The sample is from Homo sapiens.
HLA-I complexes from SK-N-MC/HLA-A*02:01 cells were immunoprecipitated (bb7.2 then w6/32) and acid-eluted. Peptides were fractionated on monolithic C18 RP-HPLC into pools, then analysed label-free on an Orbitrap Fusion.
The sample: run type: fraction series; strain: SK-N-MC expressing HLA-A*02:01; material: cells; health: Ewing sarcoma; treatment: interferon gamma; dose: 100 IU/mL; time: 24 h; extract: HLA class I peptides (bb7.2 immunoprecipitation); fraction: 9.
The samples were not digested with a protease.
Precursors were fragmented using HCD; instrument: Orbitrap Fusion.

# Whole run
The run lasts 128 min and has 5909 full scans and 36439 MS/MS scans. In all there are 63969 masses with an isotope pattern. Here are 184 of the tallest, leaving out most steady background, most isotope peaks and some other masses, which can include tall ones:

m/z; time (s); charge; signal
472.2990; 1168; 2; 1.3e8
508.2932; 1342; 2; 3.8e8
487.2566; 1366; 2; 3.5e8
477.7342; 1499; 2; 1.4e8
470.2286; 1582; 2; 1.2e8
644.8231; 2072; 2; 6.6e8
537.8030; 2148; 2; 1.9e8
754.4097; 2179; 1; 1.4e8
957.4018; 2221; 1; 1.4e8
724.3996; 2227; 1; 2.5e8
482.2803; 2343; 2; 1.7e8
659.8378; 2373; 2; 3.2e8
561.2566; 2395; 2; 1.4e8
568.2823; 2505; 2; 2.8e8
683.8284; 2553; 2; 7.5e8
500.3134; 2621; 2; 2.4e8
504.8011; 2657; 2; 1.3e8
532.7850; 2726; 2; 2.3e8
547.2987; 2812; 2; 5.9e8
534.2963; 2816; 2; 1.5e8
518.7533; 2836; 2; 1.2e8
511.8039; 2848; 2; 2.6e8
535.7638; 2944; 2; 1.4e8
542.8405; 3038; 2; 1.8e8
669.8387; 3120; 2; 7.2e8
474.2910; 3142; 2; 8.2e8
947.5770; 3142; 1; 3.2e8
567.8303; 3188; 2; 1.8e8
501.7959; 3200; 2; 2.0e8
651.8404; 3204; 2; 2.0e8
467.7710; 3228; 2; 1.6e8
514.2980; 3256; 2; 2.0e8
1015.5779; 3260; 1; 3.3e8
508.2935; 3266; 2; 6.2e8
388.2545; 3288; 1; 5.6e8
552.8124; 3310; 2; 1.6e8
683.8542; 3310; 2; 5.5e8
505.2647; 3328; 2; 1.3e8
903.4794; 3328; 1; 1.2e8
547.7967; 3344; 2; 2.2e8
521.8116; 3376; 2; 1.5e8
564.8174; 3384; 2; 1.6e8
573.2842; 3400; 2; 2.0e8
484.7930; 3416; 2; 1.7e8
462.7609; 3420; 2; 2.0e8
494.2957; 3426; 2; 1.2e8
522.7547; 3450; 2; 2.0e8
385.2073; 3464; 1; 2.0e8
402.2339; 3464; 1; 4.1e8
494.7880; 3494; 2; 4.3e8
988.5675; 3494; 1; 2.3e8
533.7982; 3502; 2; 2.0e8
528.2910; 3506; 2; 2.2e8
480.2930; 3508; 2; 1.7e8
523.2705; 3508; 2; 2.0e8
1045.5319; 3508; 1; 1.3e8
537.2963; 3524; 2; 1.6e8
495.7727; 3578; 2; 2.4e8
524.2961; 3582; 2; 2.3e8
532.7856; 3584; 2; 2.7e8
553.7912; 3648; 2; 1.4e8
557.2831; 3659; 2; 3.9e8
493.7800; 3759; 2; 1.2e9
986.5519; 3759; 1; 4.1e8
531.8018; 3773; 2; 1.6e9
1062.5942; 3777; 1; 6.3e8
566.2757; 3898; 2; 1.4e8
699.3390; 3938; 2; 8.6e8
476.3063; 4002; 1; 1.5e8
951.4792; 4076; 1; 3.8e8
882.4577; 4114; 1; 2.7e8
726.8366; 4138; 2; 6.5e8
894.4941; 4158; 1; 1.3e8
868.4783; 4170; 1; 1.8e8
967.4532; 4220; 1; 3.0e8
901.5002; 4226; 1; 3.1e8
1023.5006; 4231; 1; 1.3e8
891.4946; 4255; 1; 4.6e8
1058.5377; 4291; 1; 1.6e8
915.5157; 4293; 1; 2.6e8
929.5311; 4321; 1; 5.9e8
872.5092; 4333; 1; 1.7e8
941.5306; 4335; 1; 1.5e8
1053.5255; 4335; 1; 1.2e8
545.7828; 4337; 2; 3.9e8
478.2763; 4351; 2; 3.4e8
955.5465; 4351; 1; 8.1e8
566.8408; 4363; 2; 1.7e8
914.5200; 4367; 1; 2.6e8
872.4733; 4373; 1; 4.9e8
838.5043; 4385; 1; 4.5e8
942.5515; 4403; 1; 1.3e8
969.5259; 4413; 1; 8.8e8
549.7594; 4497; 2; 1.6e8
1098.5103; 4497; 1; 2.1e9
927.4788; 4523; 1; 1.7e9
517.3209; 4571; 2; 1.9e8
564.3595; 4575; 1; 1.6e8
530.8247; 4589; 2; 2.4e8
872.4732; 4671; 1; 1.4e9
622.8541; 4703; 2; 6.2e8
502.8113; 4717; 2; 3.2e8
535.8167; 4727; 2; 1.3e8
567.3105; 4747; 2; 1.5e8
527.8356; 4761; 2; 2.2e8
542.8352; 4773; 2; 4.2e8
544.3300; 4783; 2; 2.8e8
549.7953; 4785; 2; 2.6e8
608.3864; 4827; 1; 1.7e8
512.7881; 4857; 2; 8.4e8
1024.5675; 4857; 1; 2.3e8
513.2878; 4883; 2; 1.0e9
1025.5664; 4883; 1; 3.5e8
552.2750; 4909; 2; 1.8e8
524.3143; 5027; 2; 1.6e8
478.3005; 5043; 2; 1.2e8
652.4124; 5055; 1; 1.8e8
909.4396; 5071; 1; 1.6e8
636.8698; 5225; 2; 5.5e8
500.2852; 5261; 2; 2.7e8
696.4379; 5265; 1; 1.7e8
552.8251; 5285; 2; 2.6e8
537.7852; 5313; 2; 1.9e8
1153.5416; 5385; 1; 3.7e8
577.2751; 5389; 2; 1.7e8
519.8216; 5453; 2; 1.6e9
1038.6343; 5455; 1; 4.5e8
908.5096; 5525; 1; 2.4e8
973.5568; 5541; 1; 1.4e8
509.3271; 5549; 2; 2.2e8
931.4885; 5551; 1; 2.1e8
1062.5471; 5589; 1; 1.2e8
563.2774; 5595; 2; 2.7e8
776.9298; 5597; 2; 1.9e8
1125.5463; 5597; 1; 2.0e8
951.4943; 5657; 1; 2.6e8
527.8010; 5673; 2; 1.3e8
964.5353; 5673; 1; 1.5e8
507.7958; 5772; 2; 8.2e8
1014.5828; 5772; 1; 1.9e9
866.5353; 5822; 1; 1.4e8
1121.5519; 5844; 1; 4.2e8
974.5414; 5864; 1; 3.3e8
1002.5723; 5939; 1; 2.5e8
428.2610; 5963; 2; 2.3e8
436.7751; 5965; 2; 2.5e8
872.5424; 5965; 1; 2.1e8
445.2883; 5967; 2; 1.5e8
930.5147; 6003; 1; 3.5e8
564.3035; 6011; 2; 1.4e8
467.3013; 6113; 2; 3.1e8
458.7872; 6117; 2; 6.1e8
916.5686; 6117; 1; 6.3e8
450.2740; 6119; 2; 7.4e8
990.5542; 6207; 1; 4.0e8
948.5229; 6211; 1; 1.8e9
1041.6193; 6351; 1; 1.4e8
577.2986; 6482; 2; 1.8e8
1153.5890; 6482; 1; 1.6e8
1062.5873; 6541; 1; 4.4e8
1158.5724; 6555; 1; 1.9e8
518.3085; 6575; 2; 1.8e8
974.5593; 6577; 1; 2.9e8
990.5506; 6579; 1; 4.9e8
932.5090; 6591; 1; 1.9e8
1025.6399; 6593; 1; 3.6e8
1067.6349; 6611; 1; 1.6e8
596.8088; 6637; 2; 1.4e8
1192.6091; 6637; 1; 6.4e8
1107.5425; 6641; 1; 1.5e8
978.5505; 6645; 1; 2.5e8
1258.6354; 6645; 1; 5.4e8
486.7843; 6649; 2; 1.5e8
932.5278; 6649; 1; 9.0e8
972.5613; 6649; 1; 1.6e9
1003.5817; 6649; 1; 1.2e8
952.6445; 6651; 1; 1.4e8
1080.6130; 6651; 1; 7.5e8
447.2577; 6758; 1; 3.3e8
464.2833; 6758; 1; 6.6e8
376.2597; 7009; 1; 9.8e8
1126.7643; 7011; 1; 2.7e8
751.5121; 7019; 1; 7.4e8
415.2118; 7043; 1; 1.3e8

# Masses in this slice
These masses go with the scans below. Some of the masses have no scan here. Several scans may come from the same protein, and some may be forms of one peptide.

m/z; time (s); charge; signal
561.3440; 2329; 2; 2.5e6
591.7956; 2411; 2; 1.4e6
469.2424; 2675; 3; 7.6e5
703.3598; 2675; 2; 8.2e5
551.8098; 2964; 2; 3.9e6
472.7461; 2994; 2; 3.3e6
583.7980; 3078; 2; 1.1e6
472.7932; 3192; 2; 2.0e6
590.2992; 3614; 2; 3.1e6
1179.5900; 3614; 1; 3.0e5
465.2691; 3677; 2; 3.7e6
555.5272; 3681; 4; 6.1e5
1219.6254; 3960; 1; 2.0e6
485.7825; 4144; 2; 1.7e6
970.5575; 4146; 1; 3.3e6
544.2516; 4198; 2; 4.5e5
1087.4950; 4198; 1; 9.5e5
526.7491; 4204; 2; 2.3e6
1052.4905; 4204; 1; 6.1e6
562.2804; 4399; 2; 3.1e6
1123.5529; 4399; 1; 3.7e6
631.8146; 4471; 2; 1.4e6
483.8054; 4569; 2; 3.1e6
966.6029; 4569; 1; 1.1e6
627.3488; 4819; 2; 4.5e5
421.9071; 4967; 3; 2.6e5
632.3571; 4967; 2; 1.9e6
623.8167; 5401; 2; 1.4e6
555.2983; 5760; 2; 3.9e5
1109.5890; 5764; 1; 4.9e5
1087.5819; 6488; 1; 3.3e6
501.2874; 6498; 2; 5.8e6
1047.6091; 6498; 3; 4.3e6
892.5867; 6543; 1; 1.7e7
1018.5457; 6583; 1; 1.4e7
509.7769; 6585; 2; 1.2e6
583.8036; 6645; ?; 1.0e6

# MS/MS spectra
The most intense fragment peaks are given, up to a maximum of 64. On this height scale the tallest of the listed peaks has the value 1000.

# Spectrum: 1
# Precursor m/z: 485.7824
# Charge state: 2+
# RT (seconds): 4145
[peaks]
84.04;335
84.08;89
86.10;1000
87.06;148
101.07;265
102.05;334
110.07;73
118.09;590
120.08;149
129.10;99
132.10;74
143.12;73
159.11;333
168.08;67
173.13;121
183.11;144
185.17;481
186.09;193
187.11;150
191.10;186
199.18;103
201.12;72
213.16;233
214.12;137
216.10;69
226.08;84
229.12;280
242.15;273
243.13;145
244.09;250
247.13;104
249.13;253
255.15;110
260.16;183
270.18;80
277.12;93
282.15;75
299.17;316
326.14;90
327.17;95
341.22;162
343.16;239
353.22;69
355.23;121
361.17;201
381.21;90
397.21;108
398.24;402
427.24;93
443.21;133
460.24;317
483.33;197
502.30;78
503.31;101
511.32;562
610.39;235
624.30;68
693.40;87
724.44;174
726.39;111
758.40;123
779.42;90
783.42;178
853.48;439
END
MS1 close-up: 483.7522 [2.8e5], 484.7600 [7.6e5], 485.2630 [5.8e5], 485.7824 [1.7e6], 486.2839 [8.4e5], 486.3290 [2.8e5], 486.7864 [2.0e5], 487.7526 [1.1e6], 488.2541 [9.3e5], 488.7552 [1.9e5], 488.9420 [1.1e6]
Interpreted peaks: 84.04 is imm. E-H2O | 86.10 is imm. L/I | 87.06 is imm. N | 101.07 is imm. Q | 102.05 is imm. E | 118.09 is y1 | 185.17 is a2 | 186.09 is QG internal | 213.16 is b2 | 214.12 is VN internal | 216.10 is NE-CO internal | 226.08 is NE-H2O internal | 229.12 is y2-H2O | 242.15 is IQ internal | 244.09 is NE internal | 247.13 is y2 | 270.18 is GIV internal | 299.17 is IQG internal | 341.22 is b3 | 343.16 is y3-H2O | 361.17 is y3 | 381.21 is b4-NH3 | 398.24 is b4 | 443.21 is y4-NH3 | 460.24 is y4 | 483.33 is a5 | 511.32 is b5 | 610.39 is b6 | 724.44 is b7 | 758.40 is y7 | 853.48 is b8
Sequence: VIQGIVNEV [99%]

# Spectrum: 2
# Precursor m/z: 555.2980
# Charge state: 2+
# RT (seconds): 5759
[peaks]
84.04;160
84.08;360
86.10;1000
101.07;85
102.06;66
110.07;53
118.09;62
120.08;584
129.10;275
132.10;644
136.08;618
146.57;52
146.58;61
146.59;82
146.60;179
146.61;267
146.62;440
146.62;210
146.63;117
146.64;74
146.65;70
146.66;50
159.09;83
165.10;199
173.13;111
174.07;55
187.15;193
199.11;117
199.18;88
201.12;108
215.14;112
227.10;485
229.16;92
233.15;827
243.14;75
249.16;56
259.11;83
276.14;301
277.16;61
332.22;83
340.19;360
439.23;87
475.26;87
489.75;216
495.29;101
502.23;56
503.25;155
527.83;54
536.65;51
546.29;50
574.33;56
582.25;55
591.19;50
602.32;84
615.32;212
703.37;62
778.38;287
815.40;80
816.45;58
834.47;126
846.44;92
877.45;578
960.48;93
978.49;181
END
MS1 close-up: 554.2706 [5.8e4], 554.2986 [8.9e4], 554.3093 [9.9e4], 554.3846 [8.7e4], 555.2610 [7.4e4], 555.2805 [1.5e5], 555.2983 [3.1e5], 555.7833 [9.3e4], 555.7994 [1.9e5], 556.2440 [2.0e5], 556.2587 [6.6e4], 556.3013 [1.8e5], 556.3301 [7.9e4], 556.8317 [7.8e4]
Interpreted peaks: 84.04 is imm. E-H2O | 86.10 is imm. L/I | 101.07 is imm. Q | 102.06 is imm. E | 120.08 is imm. F | 132.10 is y1 | 136.08 is imm. Y | 173.13 is VT-CO internal | 199.11 is PE-CO internal | 201.12 is VT internal | 215.14 is y2-H2O | 227.10 is PE internal | 233.15 is y2 | 243.14 is EI internal | 249.16 is IY-CO internal | 259.11 is b2-NH3 | 276.14 is b2 | 277.16 is IY internal | 332.22 is y3 | 340.19 is PEI internal | 495.29 is y4 | 502.23 is b4 | 503.25 is PEIY internal | 546.29 is p-H2O++ | 602.32 is PEIYV internal | 615.32 is b5 | 703.37 is PEIYVT internal | 778.38 is b6 | 816.45 is y7-H2O | 834.47 is y7 | 877.45 is b7
Sequence: FQPEIYVTI [99%]

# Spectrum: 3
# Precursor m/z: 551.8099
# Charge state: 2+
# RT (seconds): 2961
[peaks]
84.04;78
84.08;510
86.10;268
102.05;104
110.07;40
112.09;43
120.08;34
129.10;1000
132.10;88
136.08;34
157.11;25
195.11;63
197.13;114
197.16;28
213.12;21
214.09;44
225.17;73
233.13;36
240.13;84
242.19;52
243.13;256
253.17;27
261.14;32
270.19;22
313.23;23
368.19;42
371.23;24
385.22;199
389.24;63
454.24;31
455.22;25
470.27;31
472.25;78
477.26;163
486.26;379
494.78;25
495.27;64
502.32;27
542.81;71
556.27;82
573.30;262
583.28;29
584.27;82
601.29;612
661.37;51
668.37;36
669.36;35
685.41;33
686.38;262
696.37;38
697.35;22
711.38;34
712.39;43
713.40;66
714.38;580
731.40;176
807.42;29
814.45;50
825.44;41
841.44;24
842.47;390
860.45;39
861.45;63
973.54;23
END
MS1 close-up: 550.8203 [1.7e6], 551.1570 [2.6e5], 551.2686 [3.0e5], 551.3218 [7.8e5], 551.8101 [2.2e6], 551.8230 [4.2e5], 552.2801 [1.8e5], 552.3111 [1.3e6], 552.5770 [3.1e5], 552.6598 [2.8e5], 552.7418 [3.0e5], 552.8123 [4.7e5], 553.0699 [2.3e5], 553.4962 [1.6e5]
Interpreted peaks: 84.04 is imm. E-H2O | 84.08 is imm. K-NH3 | 86.10 is imm. L/I | 102.05 is imm. E | 112.09 is imm. R-NH3 | 132.10 is y1 | 242.19 is LK internal | 243.13 is y2-H2O | 253.17 is b2-NH3 | 261.14 is y2 | 270.19 is b2 | 368.19 is b3-NH3 | 371.23 is y3-H2O | 385.22 is b3 | 389.24 is y3 | 454.24 is b4-H2O | 455.22 is b4-NH3 | 472.25 is b4 | 477.26 is b8-H2O++ | 486.26 is b8++ | 502.32 is y4 | 542.81 is p-H2O++ | 573.30 is a5 | 583.28 is b5-H2O | 584.27 is b5-NH3 | 601.29 is b5 | 686.38 is a6 | 696.37 is b6-H2O | 697.35 is b6-NH3 | 714.38 is b6 | 825.44 is b7-NH3 | 842.47 is b7
Sequence: RLDSELKEL [99%]

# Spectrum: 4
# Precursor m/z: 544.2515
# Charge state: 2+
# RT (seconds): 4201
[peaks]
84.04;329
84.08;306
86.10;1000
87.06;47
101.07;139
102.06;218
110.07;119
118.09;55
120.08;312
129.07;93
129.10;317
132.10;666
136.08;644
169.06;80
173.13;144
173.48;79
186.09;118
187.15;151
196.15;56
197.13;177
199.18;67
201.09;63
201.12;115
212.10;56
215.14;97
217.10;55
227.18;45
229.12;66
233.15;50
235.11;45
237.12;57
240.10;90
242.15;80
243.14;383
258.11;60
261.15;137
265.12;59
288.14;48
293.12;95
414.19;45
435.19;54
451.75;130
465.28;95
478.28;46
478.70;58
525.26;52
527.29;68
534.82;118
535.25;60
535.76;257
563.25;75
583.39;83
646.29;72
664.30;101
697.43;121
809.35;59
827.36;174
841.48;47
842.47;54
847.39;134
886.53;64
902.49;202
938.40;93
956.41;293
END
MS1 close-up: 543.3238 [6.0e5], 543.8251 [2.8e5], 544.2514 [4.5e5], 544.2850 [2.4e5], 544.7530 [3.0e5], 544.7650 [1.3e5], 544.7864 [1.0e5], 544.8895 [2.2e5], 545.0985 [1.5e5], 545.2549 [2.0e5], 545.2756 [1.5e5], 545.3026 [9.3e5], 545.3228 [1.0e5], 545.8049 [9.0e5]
Interpreted peaks: 84.04 is imm. E-H2O | 86.10 is imm. L/I | 101.07 is imm. Q | 102.06 is imm. E | 120.08 is imm. F | 132.10 is y1 | 136.08 is imm. Y | 201.09 is AE internal | 217.10 is b2-H2O | 235.11 is b2 | 237.12 is TY-CO internal | 240.10 is EQ-H2O internal | 243.14 is y2-H2O | 258.11 is EQ internal | 261.15 is y2 | 265.12 is TY internal | 288.14 is b3-H2O | 293.12 is YE internal | 435.19 is b4 | 525.26 is y4 | 535.25 is p-H2O++ | 563.25 is b5 | 646.29 is b6-H2O | 664.30 is b6 | 809.35 is b7-H2O | 827.36 is b7 | 938.40 is b8-H2O | 956.41 is b8
Sequence: FSAEQTYEL [99%]

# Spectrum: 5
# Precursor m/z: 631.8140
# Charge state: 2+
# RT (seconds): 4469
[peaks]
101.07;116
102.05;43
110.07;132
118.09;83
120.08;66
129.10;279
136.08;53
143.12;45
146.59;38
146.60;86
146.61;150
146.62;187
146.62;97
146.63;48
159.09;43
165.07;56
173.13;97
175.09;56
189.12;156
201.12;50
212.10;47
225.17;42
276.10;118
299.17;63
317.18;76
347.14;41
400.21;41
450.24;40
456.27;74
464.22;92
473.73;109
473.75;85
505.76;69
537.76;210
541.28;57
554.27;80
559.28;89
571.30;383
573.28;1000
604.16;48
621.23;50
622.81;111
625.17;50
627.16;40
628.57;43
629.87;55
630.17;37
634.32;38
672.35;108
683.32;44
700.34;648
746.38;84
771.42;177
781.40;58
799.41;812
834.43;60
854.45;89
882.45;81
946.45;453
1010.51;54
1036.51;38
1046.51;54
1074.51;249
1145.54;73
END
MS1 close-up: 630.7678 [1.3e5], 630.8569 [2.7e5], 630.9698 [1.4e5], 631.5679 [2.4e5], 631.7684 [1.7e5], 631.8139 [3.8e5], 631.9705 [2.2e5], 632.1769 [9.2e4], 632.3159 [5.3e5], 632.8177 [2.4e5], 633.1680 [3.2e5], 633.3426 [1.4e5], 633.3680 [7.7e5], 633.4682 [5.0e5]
Interpreted peaks: 101.07 is imm. Q | 102.05 is imm. E | 118.09 is y1 | 159.09 is imm. W | 189.12 is y2 | 276.10 is M[Oxidation]Q internal | 299.17 is y3-H2O | 317.18 is y3 | 347.14 is M[Oxidation]QA internal | 400.21 is b6++ | 456.27 is b3 | 464.22 is y4 | 473.73 is b7++ | 537.76 is b8++ | 554.27 is b4-NH3 | 571.30 is b4 | 573.28 is b9++ | 622.81 is p-H2O++ | 672.35 is a5 | 683.32 is b5-NH3 | 700.34 is b5 | 771.42 is a6 | 781.40 is b6-H2O | 799.41 is b6 | 882.45 is b7-CH4SO | 946.45 is b7 | 1010.51 is b8-CH4SO | 1046.51 is a8 | 1074.51 is b8 | 1145.54 is b9
Sequence: RLWDEVM[Oxidation]QAV [99%]

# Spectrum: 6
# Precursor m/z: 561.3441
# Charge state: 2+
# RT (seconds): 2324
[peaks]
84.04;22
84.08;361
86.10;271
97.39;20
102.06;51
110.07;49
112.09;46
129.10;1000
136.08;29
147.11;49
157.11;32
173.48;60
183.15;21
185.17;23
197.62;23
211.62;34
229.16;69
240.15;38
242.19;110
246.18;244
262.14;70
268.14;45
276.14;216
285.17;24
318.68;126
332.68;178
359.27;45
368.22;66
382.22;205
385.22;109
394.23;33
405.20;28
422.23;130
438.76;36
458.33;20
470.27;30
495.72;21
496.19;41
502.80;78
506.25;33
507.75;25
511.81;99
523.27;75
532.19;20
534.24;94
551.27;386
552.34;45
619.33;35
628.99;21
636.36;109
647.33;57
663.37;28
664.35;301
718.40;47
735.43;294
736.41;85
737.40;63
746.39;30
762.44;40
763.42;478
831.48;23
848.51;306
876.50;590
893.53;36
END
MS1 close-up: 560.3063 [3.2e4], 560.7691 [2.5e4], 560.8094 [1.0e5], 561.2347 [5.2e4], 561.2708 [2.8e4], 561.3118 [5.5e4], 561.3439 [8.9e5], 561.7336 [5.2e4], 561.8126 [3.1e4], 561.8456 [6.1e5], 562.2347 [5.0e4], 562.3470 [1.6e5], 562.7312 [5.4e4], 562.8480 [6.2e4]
Interpreted peaks: 84.04 is imm. E-H2O | 84.08 is imm. K-NH3 | 86.10 is imm. L/I | 102.06 is imm. E | 110.07 is imm. H | 112.09 is imm. R-NH3 | 229.16 is y2-NH3 | 242.19 is LK internal | 246.18 is y2 | 268.14 is b2-NH3 | 276.14 is b4++ | 285.17 is b2 | 332.68 is b5++ | 359.27 is y3 | 382.22 is b6++ | 394.23 is a3 | 405.20 is b3-NH3 | 422.23 is b3 | 438.76 is b7++ | 458.33 is y4 | 502.80 is b8++ | 523.27 is a4 | 534.24 is b4-NH3 | 551.27 is b4 | 552.34 is p-H2O++ | 636.36 is a5 | 647.33 is b5-NH3 | 664.35 is b5 | 735.43 is a6 | 746.39 is b6-NH3 | 763.42 is b6 | 848.51 is a7 | 876.50 is b7
Sequence: RQHEIVLKV [99%]

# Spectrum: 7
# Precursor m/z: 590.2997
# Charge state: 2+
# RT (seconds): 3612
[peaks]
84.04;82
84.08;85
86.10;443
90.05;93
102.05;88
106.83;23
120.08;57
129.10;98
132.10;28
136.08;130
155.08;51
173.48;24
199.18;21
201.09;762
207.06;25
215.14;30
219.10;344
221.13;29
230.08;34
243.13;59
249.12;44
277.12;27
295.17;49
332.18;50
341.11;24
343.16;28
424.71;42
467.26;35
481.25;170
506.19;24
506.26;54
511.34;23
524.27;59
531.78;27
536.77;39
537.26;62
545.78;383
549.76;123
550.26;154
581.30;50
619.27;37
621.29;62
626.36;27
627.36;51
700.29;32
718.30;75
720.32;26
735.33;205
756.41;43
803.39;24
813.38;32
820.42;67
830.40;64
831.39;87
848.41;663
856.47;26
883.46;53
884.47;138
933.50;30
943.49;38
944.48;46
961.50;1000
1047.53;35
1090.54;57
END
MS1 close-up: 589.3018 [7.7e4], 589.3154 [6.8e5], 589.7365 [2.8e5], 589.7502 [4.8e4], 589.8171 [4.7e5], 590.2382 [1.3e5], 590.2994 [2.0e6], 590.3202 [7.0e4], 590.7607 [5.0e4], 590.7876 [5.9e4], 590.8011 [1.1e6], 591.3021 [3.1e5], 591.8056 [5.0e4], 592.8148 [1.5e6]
Interpreted peaks: 84.04 is imm. E-H2O | 84.08 is imm. K-NH3 | 86.10 is imm. L/I | 90.05 is y1 | 102.05 is imm. E | 120.08 is imm. F | 201.09 is y2-H2O | 215.14 is IE-CO internal | 219.10 is y2 | 221.13 is TF-CO internal | 230.08 is DN internal | 243.13 is IE internal | 249.12 is TF internal | 277.12 is FE internal | 332.18 is y3 | 343.16 is DNL internal | 424.71 is b7++ | 481.25 is b8++ | 506.19 is FEDN internal | 506.26 is b4 | 536.77 is b9-H2O++ | 537.26 is b9-NH3++ | 545.78 is b9++ | 581.30 is p-H2O++ | 621.29 is b5 | 718.30 is b6-NH3 | 735.33 is b6 | 820.42 is a7 | 830.40 is b7-H2O | 831.39 is b7-NH3 | 848.41 is b7 | 933.50 is a8 | 943.49 is b8-H2O | 944.48 is b8-NH3 | 961.50 is b8 | 1090.54 is b9
Sequence: KTFEDNLIEA [99%]

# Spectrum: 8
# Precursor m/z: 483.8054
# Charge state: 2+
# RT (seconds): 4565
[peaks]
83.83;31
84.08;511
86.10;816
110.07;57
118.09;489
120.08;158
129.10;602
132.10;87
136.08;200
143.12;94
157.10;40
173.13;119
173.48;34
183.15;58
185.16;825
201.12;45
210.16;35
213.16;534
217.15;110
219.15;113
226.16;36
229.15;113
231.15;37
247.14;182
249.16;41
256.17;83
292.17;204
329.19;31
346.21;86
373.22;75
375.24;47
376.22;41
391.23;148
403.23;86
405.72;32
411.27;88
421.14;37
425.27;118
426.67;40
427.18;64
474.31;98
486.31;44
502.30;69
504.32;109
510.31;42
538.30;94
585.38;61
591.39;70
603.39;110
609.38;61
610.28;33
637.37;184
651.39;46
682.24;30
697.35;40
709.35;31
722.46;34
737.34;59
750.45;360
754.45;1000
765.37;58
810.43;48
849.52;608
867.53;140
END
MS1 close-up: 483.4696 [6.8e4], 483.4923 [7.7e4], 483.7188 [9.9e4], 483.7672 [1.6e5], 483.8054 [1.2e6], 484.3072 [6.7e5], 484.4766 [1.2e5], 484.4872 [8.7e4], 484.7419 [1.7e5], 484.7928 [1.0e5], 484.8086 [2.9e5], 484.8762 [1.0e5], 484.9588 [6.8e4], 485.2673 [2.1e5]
Interpreted peaks: 84.08 is imm. K-NH3 | 86.10 is imm. L/I | 118.09 is y1 | 120.08 is imm. F | 136.08 is imm. Y | 185.16 is a2 | 213.16 is b2 | 217.15 is y2 | 219.15 is VF-CO internal | 247.14 is VF internal | 292.17 is YK internal | 346.21 is y3-H2O | 375.24 is KVF internal | 376.22 is b3 | 391.23 is YKV internal | 425.27 is b7++ | 474.31 is KVFV internal | 486.31 is b4-H2O | 504.32 is b4 | 538.30 is YKVF internal | 585.38 is b5-H2O | 591.39 is y5 | 603.39 is b5 | 722.46 is a6 | 750.45 is b6 | 754.45 is y6 | 849.52 is b7 | 867.53 is y7
Sequence: VLYKVFVV [99%]

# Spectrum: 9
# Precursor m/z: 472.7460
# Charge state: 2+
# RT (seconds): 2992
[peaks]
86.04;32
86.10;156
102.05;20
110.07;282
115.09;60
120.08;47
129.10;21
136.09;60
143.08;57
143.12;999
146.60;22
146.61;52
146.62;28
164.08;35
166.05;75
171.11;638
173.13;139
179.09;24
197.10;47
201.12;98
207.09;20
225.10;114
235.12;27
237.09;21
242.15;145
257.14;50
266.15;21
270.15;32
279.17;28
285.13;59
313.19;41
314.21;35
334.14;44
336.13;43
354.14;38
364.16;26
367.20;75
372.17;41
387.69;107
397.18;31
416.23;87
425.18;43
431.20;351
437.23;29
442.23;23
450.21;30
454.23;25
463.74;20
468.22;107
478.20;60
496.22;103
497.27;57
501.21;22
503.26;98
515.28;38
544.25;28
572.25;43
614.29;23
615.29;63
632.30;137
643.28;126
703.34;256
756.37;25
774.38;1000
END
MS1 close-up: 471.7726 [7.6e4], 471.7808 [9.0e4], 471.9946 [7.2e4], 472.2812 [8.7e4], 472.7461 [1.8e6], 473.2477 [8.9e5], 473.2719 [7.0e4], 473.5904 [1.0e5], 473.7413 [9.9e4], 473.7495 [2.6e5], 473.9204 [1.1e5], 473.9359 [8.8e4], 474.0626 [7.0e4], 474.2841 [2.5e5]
Interpreted peaks: 86.10 is imm. L/I | 102.05 is imm. E | 110.07 is imm. H | 115.09 is AA-CO internal | 120.08 is imm. F | 143.08 is AA internal | 143.12 is a2 | 171.11 is b2 | 197.10 is SH-CO internal | 207.09 is SH-H2O internal | 225.10 is SH internal | 242.15 is b3 | 257.14 is HF-CO internal | 279.17 is y2 | 285.13 is HF internal | 313.19 is b4 | 336.13 is ESH-H2O internal | 354.14 is ESH internal | 372.17 is SHF internal | 387.69 is y7++ | 416.23 is y3 | 425.18 is AESH internal | 437.23 is y8++ | 442.23 is b5 | 463.74 is p-H2O++ | 501.21 is ESHF internal | 503.26 is y4 | 614.29 is y5-H2O | 632.30 is y5 | 703.34 is y6 | 756.37 is y7-H2O | 774.38 is y7
Sequence: AVAAESHFL [99%]
Apparently also in the isolation window: SLISNPPAM[Oxidation], 2+, precursor 473.24. Ions: 166.05 is y1 | 201.12 is b2 | 237.09 is y2 | 314.21 is b3 | 334.14 is y3 | 431.20 is y4 | 515.28 is b5

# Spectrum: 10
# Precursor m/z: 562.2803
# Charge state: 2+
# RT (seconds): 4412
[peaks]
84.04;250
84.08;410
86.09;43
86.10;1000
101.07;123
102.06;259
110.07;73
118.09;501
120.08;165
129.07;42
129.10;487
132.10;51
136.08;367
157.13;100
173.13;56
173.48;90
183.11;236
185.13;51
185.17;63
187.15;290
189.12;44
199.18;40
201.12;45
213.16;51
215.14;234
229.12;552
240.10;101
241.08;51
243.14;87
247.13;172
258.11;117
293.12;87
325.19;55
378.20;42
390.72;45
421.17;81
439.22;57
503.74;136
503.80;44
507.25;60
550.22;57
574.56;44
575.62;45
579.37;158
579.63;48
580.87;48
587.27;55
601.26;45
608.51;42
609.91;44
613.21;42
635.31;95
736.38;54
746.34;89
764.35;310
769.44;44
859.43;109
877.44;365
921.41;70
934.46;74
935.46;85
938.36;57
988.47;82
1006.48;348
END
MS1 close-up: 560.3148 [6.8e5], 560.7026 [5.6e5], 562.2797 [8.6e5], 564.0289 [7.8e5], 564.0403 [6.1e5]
Interpreted peaks: 84.04 is imm. E-H2O | 86.10 is imm. L/I | 101.07 is imm. Q | 102.06 is imm. E | 118.09 is y1 | 136.08 is imm. Y | 187.15 is a2 | 215.14 is b2 | 229.12 is y2-H2O | 240.10 is EQ-H2O internal | 243.14 is EI internal | 247.13 is y2 | 258.11 is EQ internal | 293.12 is YE internal | 378.20 is b3 | 421.17 is YEQ internal | 507.25 is b4 | 550.22 is YEQE internal | 635.31 is b5 | 746.34 is b6-H2O | 764.35 is b6 | 859.43 is b7-H2O | 877.44 is b7 | 988.47 is b8-H2O | 1006.48 is b8
Sequence: TLYEQEIEV [99%]

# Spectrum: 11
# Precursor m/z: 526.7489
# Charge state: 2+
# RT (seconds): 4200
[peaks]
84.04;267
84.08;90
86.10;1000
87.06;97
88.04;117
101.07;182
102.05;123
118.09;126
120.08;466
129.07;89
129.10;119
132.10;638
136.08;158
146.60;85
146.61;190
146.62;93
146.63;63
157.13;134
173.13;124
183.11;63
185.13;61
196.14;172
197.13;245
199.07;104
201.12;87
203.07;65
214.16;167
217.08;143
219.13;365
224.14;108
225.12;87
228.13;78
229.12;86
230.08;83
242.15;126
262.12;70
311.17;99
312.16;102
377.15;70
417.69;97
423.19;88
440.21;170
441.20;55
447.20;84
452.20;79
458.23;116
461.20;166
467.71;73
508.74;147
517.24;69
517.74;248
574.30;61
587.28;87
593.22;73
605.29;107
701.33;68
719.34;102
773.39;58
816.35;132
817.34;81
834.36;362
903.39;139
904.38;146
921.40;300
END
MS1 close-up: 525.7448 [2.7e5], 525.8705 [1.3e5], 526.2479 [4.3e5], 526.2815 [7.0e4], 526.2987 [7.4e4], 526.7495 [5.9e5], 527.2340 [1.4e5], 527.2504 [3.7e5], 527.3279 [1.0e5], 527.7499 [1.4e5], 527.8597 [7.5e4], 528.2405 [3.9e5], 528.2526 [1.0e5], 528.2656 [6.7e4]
Interpreted peaks: 84.04 is imm. E-H2O | 86.10 is imm. L/I | 87.06 is imm. N | 88.04 is imm. D | 101.07 is a1 | 102.05 is imm. E | 120.08 is imm. F | 132.10 is y1 | 199.07 is SE-H2O internal | 201.12 is y2-H2O | 203.07 is DS internal | 214.16 is a2 | 217.08 is SE internal | 219.13 is y2 | 224.14 is b2-H2O | 225.12 is b2-NH3 | 230.08 is ND internal | 242.15 is b2 | 262.12 is FN internal | 311.17 is b3-H2O | 312.16 is b3-NH3 | 377.15 is FND internal | 440.21 is b4-H2O | 441.20 is b4-NH3 | 458.23 is b4 | 517.74 is p-H2O++ | 587.28 is b5-H2O | 605.29 is b5 | 701.33 is b6-H2O | 719.34 is b6 | 816.35 is b7-H2O | 817.34 is b7-NH3 | 834.36 is b7 | 903.39 is b8-H2O | 904.38 is b8-NH3 | 921.40 is b8
Sequence: QLSEFNDSL [99%]

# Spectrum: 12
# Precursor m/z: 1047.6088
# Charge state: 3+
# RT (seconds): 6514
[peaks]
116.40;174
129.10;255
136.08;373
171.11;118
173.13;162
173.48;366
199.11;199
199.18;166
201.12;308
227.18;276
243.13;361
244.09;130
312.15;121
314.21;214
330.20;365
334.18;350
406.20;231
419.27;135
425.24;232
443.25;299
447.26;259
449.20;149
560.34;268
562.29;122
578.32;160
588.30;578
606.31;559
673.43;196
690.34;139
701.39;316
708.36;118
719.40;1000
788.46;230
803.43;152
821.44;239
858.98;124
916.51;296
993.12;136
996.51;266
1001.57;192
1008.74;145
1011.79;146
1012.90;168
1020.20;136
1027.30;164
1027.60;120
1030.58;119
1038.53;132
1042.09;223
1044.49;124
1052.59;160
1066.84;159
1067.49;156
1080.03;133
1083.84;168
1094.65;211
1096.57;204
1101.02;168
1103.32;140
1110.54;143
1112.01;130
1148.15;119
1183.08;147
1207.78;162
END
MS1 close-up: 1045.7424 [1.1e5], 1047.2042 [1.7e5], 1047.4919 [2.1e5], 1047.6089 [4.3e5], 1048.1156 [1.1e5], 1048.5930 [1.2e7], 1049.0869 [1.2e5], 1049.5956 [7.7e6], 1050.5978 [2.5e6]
Interpreted peaks: none made
Sequence: none found

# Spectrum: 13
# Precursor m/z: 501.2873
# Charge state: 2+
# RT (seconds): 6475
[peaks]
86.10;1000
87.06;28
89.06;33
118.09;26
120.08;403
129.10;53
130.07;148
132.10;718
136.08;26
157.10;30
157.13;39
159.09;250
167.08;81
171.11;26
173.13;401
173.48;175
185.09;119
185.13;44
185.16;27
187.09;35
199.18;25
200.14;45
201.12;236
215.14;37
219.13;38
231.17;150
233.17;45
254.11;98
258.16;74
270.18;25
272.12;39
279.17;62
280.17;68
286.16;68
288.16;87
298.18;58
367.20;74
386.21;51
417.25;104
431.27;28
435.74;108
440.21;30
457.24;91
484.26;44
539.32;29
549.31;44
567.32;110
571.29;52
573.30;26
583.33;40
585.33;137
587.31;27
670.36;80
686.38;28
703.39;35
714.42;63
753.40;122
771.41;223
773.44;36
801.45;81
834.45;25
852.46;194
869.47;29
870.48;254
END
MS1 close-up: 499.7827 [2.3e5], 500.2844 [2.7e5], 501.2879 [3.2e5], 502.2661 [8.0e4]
Interpreted peaks: 86.10 is imm. L/I | 132.10 is y1 | 157.10 is SP-CO internal | 159.09 is imm. W | 167.08 is SP-H2O internal | 173.13 is a2 | 185.09 is SP internal | 201.12 is b2 | 231.17 is y2 | 254.11 is SPS-H2O internal | 258.16 is WV-CO internal | 272.12 is SPS internal | 280.17 is LSP-H2O internal | 286.16 is WV internal | 288.16 is b3 | 298.18 is LSP internal | 367.20 is b4-H2O | 417.25 is y3 | 484.26 is PSIW internal | 567.32 is b6-H2O | 583.33 is PSIWV internal | 585.33 is b6 | 714.42 is y6 | 753.40 is b7-H2O | 771.41 is b7 | 801.45 is y7 | 852.46 is b8-H2O | 870.48 is b8
Sequence: SLSPSIWVI [99%]

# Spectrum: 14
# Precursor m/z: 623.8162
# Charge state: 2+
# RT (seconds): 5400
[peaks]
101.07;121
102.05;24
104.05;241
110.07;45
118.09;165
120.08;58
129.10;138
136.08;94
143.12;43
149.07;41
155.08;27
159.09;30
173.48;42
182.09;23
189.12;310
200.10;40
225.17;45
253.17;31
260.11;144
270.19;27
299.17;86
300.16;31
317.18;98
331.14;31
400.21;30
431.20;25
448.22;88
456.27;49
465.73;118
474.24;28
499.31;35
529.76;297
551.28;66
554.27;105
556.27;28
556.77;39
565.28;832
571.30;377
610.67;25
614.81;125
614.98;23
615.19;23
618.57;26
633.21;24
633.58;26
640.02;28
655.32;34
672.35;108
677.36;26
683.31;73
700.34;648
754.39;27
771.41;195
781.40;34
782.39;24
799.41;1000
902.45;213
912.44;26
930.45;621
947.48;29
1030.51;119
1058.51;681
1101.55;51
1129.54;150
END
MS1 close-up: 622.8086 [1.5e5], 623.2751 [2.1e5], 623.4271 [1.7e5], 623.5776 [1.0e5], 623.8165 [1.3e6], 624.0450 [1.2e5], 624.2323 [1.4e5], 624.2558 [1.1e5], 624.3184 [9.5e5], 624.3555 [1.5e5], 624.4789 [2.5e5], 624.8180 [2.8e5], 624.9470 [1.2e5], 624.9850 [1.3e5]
Relative to scan 5, the neutral mass is about 16.00 Da lighter. The peaks in common include scan 5's b3, b4, b5, b6, b6++, y1, y2 and y3. Moved by the same mass, divided by the ion's charge: scan 5's b7 to 930.45, b7++ to 465.73, b8 to 1058.51, b8++ to 529.76, b9 to 1129.54.
Interpreted peaks: 101.07 is imm. Q | 102.05 is imm. E | 104.05 is imm. M | 118.09 is y1 | 159.09 is imm. W | 189.12 is y2 | 200.10 is QA internal | 253.17 is b2-NH3 | 260.11 is MQ internal | 270.19 is b2 | 299.17 is y3-H2O | 300.16 is y3-NH3 | 317.18 is y3 | 331.14 is MQA internal | 400.21 is b6++ | 431.20 is y4-NH3 | 448.22 is y4 | 456.27 is b3 | 465.73 is b7++ | 529.76 is b8++ | 554.27 is b4-NH3 | 556.27 is b9-H2O++ | 556.77 is b9-NH3++ | 565.28 is b9++ | 571.30 is b4 | 614.81 is p-H2O++ | 672.35 is a5 | 683.31 is b5-NH3 | 700.34 is b5 | 771.41 is a6 | 781.40 is b6-H2O | 782.39 is b6-NH3 | 799.41 is b6 | 902.45 is a7 | 912.44 is b7-H2O | 930.45 is b7 | 1030.51 is a8 | 1058.51 is b8 | 1101.55 is a9 | 1129.54 is b9
Sequence: RLWDEVMQAV [99%]

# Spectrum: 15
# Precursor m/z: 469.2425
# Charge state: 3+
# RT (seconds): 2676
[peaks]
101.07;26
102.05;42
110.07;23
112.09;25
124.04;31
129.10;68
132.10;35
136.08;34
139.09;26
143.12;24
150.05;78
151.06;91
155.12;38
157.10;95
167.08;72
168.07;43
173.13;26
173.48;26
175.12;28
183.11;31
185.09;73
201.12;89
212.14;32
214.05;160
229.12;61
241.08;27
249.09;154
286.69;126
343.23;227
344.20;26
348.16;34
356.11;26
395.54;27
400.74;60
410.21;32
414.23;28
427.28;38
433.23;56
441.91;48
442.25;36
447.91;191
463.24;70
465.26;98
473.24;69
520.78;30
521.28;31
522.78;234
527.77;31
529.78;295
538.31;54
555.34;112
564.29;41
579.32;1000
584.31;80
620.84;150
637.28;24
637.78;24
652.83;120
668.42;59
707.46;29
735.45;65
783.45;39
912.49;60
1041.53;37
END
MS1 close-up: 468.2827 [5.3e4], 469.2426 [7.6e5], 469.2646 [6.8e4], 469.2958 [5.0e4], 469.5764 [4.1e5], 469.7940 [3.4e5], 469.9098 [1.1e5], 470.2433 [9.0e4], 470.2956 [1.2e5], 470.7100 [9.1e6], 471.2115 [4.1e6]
Interpreted peaks: 101.07 is imm. Q | 102.05 is imm. E | 112.09 is imm. R-NH3 | 132.10 is y1 | 185.09 is b2-CH4SO | 201.12 is VE-CO internal | 229.12 is VE internal | 249.09 is b2 | 286.69 is y4++ | 343.23 is y5++ | 348.16 is b3 | 400.74 is y6++ | 427.28 is y3-NH3 | 447.91 is p-CH4SO+++ | 463.24 is p-H2O+++ | 465.26 is y7++ | 520.78 is y8-H2O++ | 521.28 is y8-H2O++ M+1 | 529.78 is y8++ | 555.34 is y4-NH3 | 579.32 is y9++ | 620.84 is y10-CH4SO++ | 652.83 is y10++ | 668.42 is y5-NH3 | 783.45 is y6-NH3 | 912.49 is y7-NH3 | 1041.53 is y8-NH3
Sequence: TM[Oxidation]VEEDLQRRL [99%]

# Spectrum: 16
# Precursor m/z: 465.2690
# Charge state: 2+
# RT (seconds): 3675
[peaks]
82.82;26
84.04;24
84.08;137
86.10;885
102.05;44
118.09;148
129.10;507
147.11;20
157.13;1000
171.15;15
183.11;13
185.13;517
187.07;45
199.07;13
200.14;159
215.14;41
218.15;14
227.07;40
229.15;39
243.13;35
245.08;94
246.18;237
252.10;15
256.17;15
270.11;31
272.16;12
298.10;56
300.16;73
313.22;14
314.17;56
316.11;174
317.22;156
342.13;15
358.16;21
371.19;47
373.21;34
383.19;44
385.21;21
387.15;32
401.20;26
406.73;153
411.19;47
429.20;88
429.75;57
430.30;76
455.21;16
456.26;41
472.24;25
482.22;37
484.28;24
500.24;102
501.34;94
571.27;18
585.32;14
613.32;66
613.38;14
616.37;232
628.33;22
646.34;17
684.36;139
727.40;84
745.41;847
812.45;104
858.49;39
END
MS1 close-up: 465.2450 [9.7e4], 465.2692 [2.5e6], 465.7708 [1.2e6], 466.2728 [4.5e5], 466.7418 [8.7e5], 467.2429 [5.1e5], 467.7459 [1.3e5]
Interpreted peaks: 84.04 is imm. E-H2O | 84.08 is imm. K-NH3 | 86.10 is imm. L/I | 102.05 is imm. E | 118.09 is y1 | 157.13 is a2 | 185.13 is b2 | 187.07 is DA internal | 200.14 is AK internal | 215.14 is LE-CO internal | 227.07 is ED-H2O internal | 229.15 is y2-NH3 | 243.13 is LE internal | 245.08 is ED internal | 246.18 is y2 | 256.17 is ALA internal | 298.10 is EDA-H2O internal | 300.16 is DAL internal | 313.22 is LAK internal | 314.17 is b3 | 316.11 is EDA internal | 317.22 is y3 | 358.16 is LED internal | 371.19 is DALA internal | 373.21 is y7++ | 401.20 is a4 | 406.73 is b8++ | 411.19 is b4-H2O | 429.20 is b4 | 429.75 is y8++ | 430.30 is y4 | 456.26 is p-H2O++ | 472.24 is a5 | 482.22 is b5-H2O | 500.24 is b5 | 501.34 is y5 | 585.32 is a6 | 613.32 is b6 | 616.37 is y6 | 684.36 is b7 | 727.40 is y7-H2O | 745.41 is y7 | 812.45 is b8 | 858.49 is y8
Sequence: ALEDALAKV [99%]

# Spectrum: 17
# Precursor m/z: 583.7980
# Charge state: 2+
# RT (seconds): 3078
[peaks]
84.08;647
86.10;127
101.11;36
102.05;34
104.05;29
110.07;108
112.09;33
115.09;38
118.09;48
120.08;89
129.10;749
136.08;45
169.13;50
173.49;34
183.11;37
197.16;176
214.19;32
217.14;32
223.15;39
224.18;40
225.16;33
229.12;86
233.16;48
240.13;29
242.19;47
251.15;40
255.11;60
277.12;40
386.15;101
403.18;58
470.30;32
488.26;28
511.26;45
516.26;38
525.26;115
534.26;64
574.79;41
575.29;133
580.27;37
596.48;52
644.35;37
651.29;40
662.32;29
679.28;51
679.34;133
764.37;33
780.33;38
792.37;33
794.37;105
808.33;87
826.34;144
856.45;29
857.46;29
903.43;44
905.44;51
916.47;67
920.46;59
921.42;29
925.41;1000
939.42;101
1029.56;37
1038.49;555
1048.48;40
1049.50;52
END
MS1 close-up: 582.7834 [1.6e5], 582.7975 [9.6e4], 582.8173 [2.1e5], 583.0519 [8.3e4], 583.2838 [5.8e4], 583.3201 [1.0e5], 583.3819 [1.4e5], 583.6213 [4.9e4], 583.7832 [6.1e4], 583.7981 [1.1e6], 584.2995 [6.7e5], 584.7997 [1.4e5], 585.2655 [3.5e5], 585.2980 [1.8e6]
Interpreted peaks: 84.08 is imm. K-NH3 | 86.10 is imm. L/I | 101.11 is a1 | 102.05 is imm. E | 104.05 is imm. M | 112.09 is imm. R-NH3 | 118.09 is y1 | 120.08 is imm. F | 214.19 is a2 | 224.18 is b2-H2O | 225.16 is b2-NH3 | 229.12 is y2-H2O | 242.19 is b2 | 277.12 is FE internal | 403.18 is MDR internal | 488.26 is b4 | 516.26 is IMDR internal | 525.26 is b8++ | 574.79 is p-H2O++ | 575.29 is p-NH3++ | 644.35 is b5 | 662.32 is y5-NH3 | 679.34 is y5 | 794.37 is y6 | 903.43 is b7-NH3 | 920.46 is b7 | 925.41 is y7 | 1038.49 is y8 | 1049.50 is b8
Sequence: KIMDRFEEV [99%]

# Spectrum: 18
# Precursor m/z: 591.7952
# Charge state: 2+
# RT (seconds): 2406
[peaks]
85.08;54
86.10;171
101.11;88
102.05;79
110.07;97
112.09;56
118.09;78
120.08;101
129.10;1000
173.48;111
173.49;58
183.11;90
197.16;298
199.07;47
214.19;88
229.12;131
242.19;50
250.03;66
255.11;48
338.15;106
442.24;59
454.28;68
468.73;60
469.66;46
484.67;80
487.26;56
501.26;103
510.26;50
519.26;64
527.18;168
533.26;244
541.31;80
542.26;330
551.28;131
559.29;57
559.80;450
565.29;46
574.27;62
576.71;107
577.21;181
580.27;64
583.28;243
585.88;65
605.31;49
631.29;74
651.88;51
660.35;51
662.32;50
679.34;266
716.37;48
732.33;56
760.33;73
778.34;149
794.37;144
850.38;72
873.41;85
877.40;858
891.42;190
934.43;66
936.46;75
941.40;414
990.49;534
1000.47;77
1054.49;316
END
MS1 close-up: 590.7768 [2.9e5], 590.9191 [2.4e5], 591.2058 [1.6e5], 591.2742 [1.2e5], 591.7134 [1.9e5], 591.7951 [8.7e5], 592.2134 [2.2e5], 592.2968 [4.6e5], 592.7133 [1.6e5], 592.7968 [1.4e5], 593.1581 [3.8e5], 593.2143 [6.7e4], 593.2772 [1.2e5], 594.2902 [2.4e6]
Relative to scan 17, this peptide measures about 15.99 Da heavier. Recurring here: scan 17's b2, y1, y5 and y6. Moved by the same mass, divided by the ion's charge: scan 17's b5 to 660.35, b7 to 936.46, b8++ to 533.26, y7 to 941.40, y8 to 1054.49.
Interpreted peaks: 86.10 is imm. L/I | 101.11 is a1 | 102.05 is imm. E | 112.09 is imm. R-NH3 | 118.09 is y1 | 120.08 is imm. F | 214.19 is a2 | 229.12 is y2-H2O | 242.19 is b2 | 468.73 is b7++ | 533.26 is b8++ | 559.80 is p-CH4SO++ | 583.28 is p-NH3++ | 660.35 is b5 | 662.32 is y5-NH3 | 679.34 is y5 | 794.37 is y6 | 877.40 is y7-CH4SO | 936.46 is b7 | 941.40 is y7 | 990.49 is y8-CH4SO | 1054.49 is y8
Sequence: KIM[Oxidation]DRFEEV [99%]

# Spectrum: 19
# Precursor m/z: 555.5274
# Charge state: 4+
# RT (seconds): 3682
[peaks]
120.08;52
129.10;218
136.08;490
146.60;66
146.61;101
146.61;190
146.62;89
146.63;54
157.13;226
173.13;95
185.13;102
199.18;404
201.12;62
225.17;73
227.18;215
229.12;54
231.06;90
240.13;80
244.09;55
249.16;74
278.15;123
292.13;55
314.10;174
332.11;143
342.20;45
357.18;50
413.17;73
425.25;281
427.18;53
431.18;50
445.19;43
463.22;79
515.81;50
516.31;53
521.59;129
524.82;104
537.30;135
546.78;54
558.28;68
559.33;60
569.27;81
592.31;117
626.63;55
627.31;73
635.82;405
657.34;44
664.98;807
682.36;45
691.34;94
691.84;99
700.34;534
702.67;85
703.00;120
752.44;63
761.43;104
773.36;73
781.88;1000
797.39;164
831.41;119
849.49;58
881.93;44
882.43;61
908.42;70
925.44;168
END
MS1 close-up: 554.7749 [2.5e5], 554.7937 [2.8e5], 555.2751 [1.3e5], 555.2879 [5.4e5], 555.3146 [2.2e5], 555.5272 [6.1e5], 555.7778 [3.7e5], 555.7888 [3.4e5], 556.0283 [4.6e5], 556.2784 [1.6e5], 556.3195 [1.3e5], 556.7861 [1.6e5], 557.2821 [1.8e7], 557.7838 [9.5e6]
Interpreted peaks: none made
Sequence: no reliable match

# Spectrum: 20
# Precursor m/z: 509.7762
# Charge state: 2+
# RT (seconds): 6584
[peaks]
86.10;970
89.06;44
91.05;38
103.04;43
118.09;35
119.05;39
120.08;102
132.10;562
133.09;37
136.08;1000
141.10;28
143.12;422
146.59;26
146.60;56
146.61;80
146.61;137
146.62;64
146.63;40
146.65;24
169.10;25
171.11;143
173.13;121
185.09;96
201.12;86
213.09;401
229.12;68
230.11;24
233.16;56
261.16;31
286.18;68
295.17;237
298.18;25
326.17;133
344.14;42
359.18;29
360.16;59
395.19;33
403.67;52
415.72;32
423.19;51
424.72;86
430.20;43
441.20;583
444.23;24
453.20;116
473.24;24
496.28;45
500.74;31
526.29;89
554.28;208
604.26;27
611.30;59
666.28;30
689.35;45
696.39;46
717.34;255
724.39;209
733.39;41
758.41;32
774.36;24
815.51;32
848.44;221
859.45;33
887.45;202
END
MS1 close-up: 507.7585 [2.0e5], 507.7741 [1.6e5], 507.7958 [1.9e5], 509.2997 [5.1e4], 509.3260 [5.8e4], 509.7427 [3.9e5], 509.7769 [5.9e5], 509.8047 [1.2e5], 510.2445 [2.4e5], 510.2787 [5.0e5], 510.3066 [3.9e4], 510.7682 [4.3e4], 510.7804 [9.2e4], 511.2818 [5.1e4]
Interpreted peaks: 86.10 is imm. L/I | 132.10 is y1 | 136.08 is imm. Y | 143.12 is a2 | 171.11 is b2 | 185.09 is PD-CO internal | 201.12 is DL-CO internal | 213.09 is PD internal | 229.12 is DL internal | 295.17 is y2 | 326.17 is LPD internal | 344.14 is DLD internal | 441.20 is PDLD internal | 496.28 is b5 | 554.28 is PDLDI internal | 611.30 is b6 | 696.39 is a7 | 717.34 is PDLDIY internal | 724.39 is b7 | 848.44 is y7 | 859.45 is a8 | 887.45 is b8
Sequence: GLPDLDIYL [85%] or something else [15%]

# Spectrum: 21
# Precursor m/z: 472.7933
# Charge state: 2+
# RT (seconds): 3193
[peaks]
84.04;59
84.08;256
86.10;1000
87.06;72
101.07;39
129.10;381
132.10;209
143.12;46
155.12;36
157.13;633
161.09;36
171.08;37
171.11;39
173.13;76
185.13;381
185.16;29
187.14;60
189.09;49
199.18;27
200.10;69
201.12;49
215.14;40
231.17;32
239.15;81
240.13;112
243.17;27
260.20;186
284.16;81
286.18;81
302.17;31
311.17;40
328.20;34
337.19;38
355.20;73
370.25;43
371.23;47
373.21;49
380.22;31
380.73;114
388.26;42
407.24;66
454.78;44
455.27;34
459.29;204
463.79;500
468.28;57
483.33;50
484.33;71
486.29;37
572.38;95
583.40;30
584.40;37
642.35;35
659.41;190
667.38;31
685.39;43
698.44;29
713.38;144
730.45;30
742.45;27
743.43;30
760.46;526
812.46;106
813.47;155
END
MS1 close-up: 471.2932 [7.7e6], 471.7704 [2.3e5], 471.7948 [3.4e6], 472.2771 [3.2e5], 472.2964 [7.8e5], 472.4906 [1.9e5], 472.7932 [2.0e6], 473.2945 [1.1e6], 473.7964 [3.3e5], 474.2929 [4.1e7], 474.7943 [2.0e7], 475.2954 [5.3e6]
Interpreted peaks: 84.04 is imm. Q-NH3 | 84.08 is imm. K-NH3 | 86.10 is imm. L/I | 101.07 is imm. Q | 132.10 is y1 | 157.13 is a2 | 161.09 is TS-CO internal | 171.08 is TS-H2O internal | 173.13 is SI-CO internal | 185.13 is b2 | 187.14 is LT-CO internal | 189.09 is TS internal | 200.10 is AQ internal | 201.12 is SI internal | 215.14 is LT internal | 243.17 is y2-NH3 | 260.20 is y2 | 284.16 is LTS-H2O internal | 286.18 is b3 | 302.17 is LTS internal | 328.20 is AQK internal | 355.20 is b4-H2O | 370.25 is y3-H2O | 371.23 is y3-NH3 | 373.21 is b4 | 380.73 is y7++ | 388.26 is y3 | 407.24 is b8++ | 459.29 is y4 | 463.79 is p-H2O++ | 468.28 is b5-H2O | 486.29 is b5 | 572.38 is y5 | 659.41 is y6 | 667.38 is b7-H2O | 685.39 is b7 | 742.45 is y7-H2O | 743.43 is y7-NH3 | 760.46 is y7
Sequence: ALTSIAQKI [99%]

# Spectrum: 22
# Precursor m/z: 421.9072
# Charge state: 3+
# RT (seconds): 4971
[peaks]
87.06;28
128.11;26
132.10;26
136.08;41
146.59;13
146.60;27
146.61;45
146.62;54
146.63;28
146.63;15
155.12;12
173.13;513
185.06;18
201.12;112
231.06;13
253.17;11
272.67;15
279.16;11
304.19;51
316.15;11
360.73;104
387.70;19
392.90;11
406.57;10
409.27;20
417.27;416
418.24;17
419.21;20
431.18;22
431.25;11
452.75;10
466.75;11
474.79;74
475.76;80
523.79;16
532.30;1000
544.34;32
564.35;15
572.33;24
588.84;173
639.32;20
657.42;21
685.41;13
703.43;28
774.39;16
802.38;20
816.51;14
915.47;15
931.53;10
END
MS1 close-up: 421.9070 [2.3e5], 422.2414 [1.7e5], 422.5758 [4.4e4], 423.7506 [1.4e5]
Interpreted peaks: 132.10 is y1 | 136.08 is imm. Y | 173.13 is a2 | 201.12 is b2 | 231.06 is DD internal | 316.15 is b3 | 360.73 is y5++ | 392.90 is y9+++ | 417.27 is y6++ | 431.18 is b4 | 474.79 is y7++ | 523.79 is y8-NH3++ | 532.30 is y8++ | 564.35 is y4 | 588.84 is y9++ | 703.43 is y5-NH3 | 816.51 is y6-NH3 | 931.53 is y7-NH3
Sequence: SLDDIRRYLL [99%]

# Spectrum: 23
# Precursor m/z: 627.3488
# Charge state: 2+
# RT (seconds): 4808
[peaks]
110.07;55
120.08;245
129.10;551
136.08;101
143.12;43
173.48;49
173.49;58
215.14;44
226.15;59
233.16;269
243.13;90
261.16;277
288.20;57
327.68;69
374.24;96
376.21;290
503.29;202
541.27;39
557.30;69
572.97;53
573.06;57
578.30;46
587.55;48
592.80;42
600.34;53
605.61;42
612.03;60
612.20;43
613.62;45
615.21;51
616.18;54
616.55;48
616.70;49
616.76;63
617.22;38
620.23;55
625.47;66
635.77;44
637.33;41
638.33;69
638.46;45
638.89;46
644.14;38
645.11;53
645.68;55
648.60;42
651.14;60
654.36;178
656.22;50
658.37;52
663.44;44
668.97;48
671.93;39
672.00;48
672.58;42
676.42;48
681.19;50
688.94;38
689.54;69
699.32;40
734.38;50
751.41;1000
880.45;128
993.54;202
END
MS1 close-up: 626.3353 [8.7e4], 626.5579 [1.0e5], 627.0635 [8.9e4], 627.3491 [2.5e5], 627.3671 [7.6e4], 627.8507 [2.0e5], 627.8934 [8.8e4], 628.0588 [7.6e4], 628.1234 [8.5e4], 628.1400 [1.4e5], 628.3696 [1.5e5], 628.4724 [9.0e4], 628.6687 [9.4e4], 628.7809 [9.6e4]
Interpreted peaks: 120.08 is imm. F | 215.14 is LE-CO internal | 233.16 is a2 | 243.13 is LE internal | 261.16 is b2 | 288.20 is y2 | 327.68 is y6++ | 374.24 is b3 | 376.21 is y7++ | 503.29 is b4 | 557.30 is y5 | 600.34 is b5 | 637.33 is y6-NH3 | 654.36 is y6 | 734.38 is y7-NH3 | 751.41 is y7 | 880.45 is y8 | 993.54 is y9
Sequence: FLLEPPGPDRL [99%]

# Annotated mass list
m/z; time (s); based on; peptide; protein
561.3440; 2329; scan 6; RQHEIVLKV; NUP133
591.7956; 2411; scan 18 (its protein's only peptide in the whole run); KIM[Oxidation]DRFEEV; TACC3 (rests on one peptide)
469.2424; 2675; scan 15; TM[Oxidation]VEEDLQRRL; GOLGA3
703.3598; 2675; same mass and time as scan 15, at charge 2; TM[Oxidation]VEEDLQRRL; GOLGA3
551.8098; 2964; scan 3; RLDSELKEL; GOLGA3
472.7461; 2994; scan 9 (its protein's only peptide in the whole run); AVAAESHFL; MRPS28 (rests on one peptide)
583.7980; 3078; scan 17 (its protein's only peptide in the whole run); KIMDRFEEV; TACC3 (rests on one peptide)
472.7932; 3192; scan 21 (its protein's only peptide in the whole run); ALTSIAQKI; NUBP2 (rests on one peptide)
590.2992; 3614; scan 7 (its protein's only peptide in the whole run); KTFEDNLIEA; CNTLN (rests on one peptide)
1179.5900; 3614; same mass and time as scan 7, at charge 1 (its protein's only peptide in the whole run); KTFEDNLIEA; CNTLN (rests on one peptide)
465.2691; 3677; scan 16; ALEDALAKV; COG8
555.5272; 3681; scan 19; no label; -
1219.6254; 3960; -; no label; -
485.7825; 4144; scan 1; VIQGIVNEV; COG8
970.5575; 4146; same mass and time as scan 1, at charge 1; VIQGIVNEV; COG8
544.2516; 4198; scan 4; FSAEQTYEL; NUP85
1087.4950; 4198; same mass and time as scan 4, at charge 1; FSAEQTYEL; NUP85
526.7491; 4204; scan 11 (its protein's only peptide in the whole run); QLSEFNDSL; LZIC (rests on one peptide)
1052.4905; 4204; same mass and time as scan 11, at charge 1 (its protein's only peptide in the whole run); QLSEFNDSL; LZIC (rests on one peptide)
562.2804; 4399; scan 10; TLYEQEIEV; COLGALT2
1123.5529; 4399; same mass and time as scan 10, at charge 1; TLYEQEIEV; COLGALT2
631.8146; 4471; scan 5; RLWDEVM[Oxidation]QAV; TCAF1
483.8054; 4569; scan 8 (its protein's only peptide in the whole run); VLYKVFVV; ITPK1 (rests on one peptide)
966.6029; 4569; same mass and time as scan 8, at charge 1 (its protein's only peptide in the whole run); VLYKVFVV; ITPK1 (rests on one peptide)
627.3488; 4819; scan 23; FLLEPPGPDRL; SZT2
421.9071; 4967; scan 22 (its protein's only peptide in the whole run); SLDDIRRYLL; MCM6 (rests on one peptide)
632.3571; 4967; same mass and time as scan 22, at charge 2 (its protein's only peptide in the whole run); SLDDIRRYLL; MCM6 (rests on one peptide)
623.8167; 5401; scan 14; RLWDEVMQAV; TCAF1
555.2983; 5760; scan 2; FQPEIYVTI; SZT2
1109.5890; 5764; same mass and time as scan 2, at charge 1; FQPEIYVTI; SZT2
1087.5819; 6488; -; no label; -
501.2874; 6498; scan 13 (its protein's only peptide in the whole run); SLSPSIWVI; CLDN12 (rests on one peptide)
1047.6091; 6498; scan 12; no label; -
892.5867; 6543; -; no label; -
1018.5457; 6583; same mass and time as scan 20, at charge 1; GLPDLDIYL; SZT2
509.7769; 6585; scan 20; GLPDLDIYL; SZT2
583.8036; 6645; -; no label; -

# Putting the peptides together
- Scans 1 and 16: 2 peptides of Conserved oligomeric Golgi complex subunit 8 (COG8, Q96MW5). These scans cover residues 193-201 and 464-472 of its 612 residues.
- Scans 2, 20 and 23: 3 peptides of KICSTOR complex protein SZT2 (SZT2, Q5T011). These scans cover residues 145-153, 2272-2280 and 3283-3293 of its 3432 residues.
- Scans 3 and 15: 2 peptides of Golgin subfamily A member 3 (GOLGA3, Q08378). These scans cover residues 664-674 and 875-883 of its 1498 residues.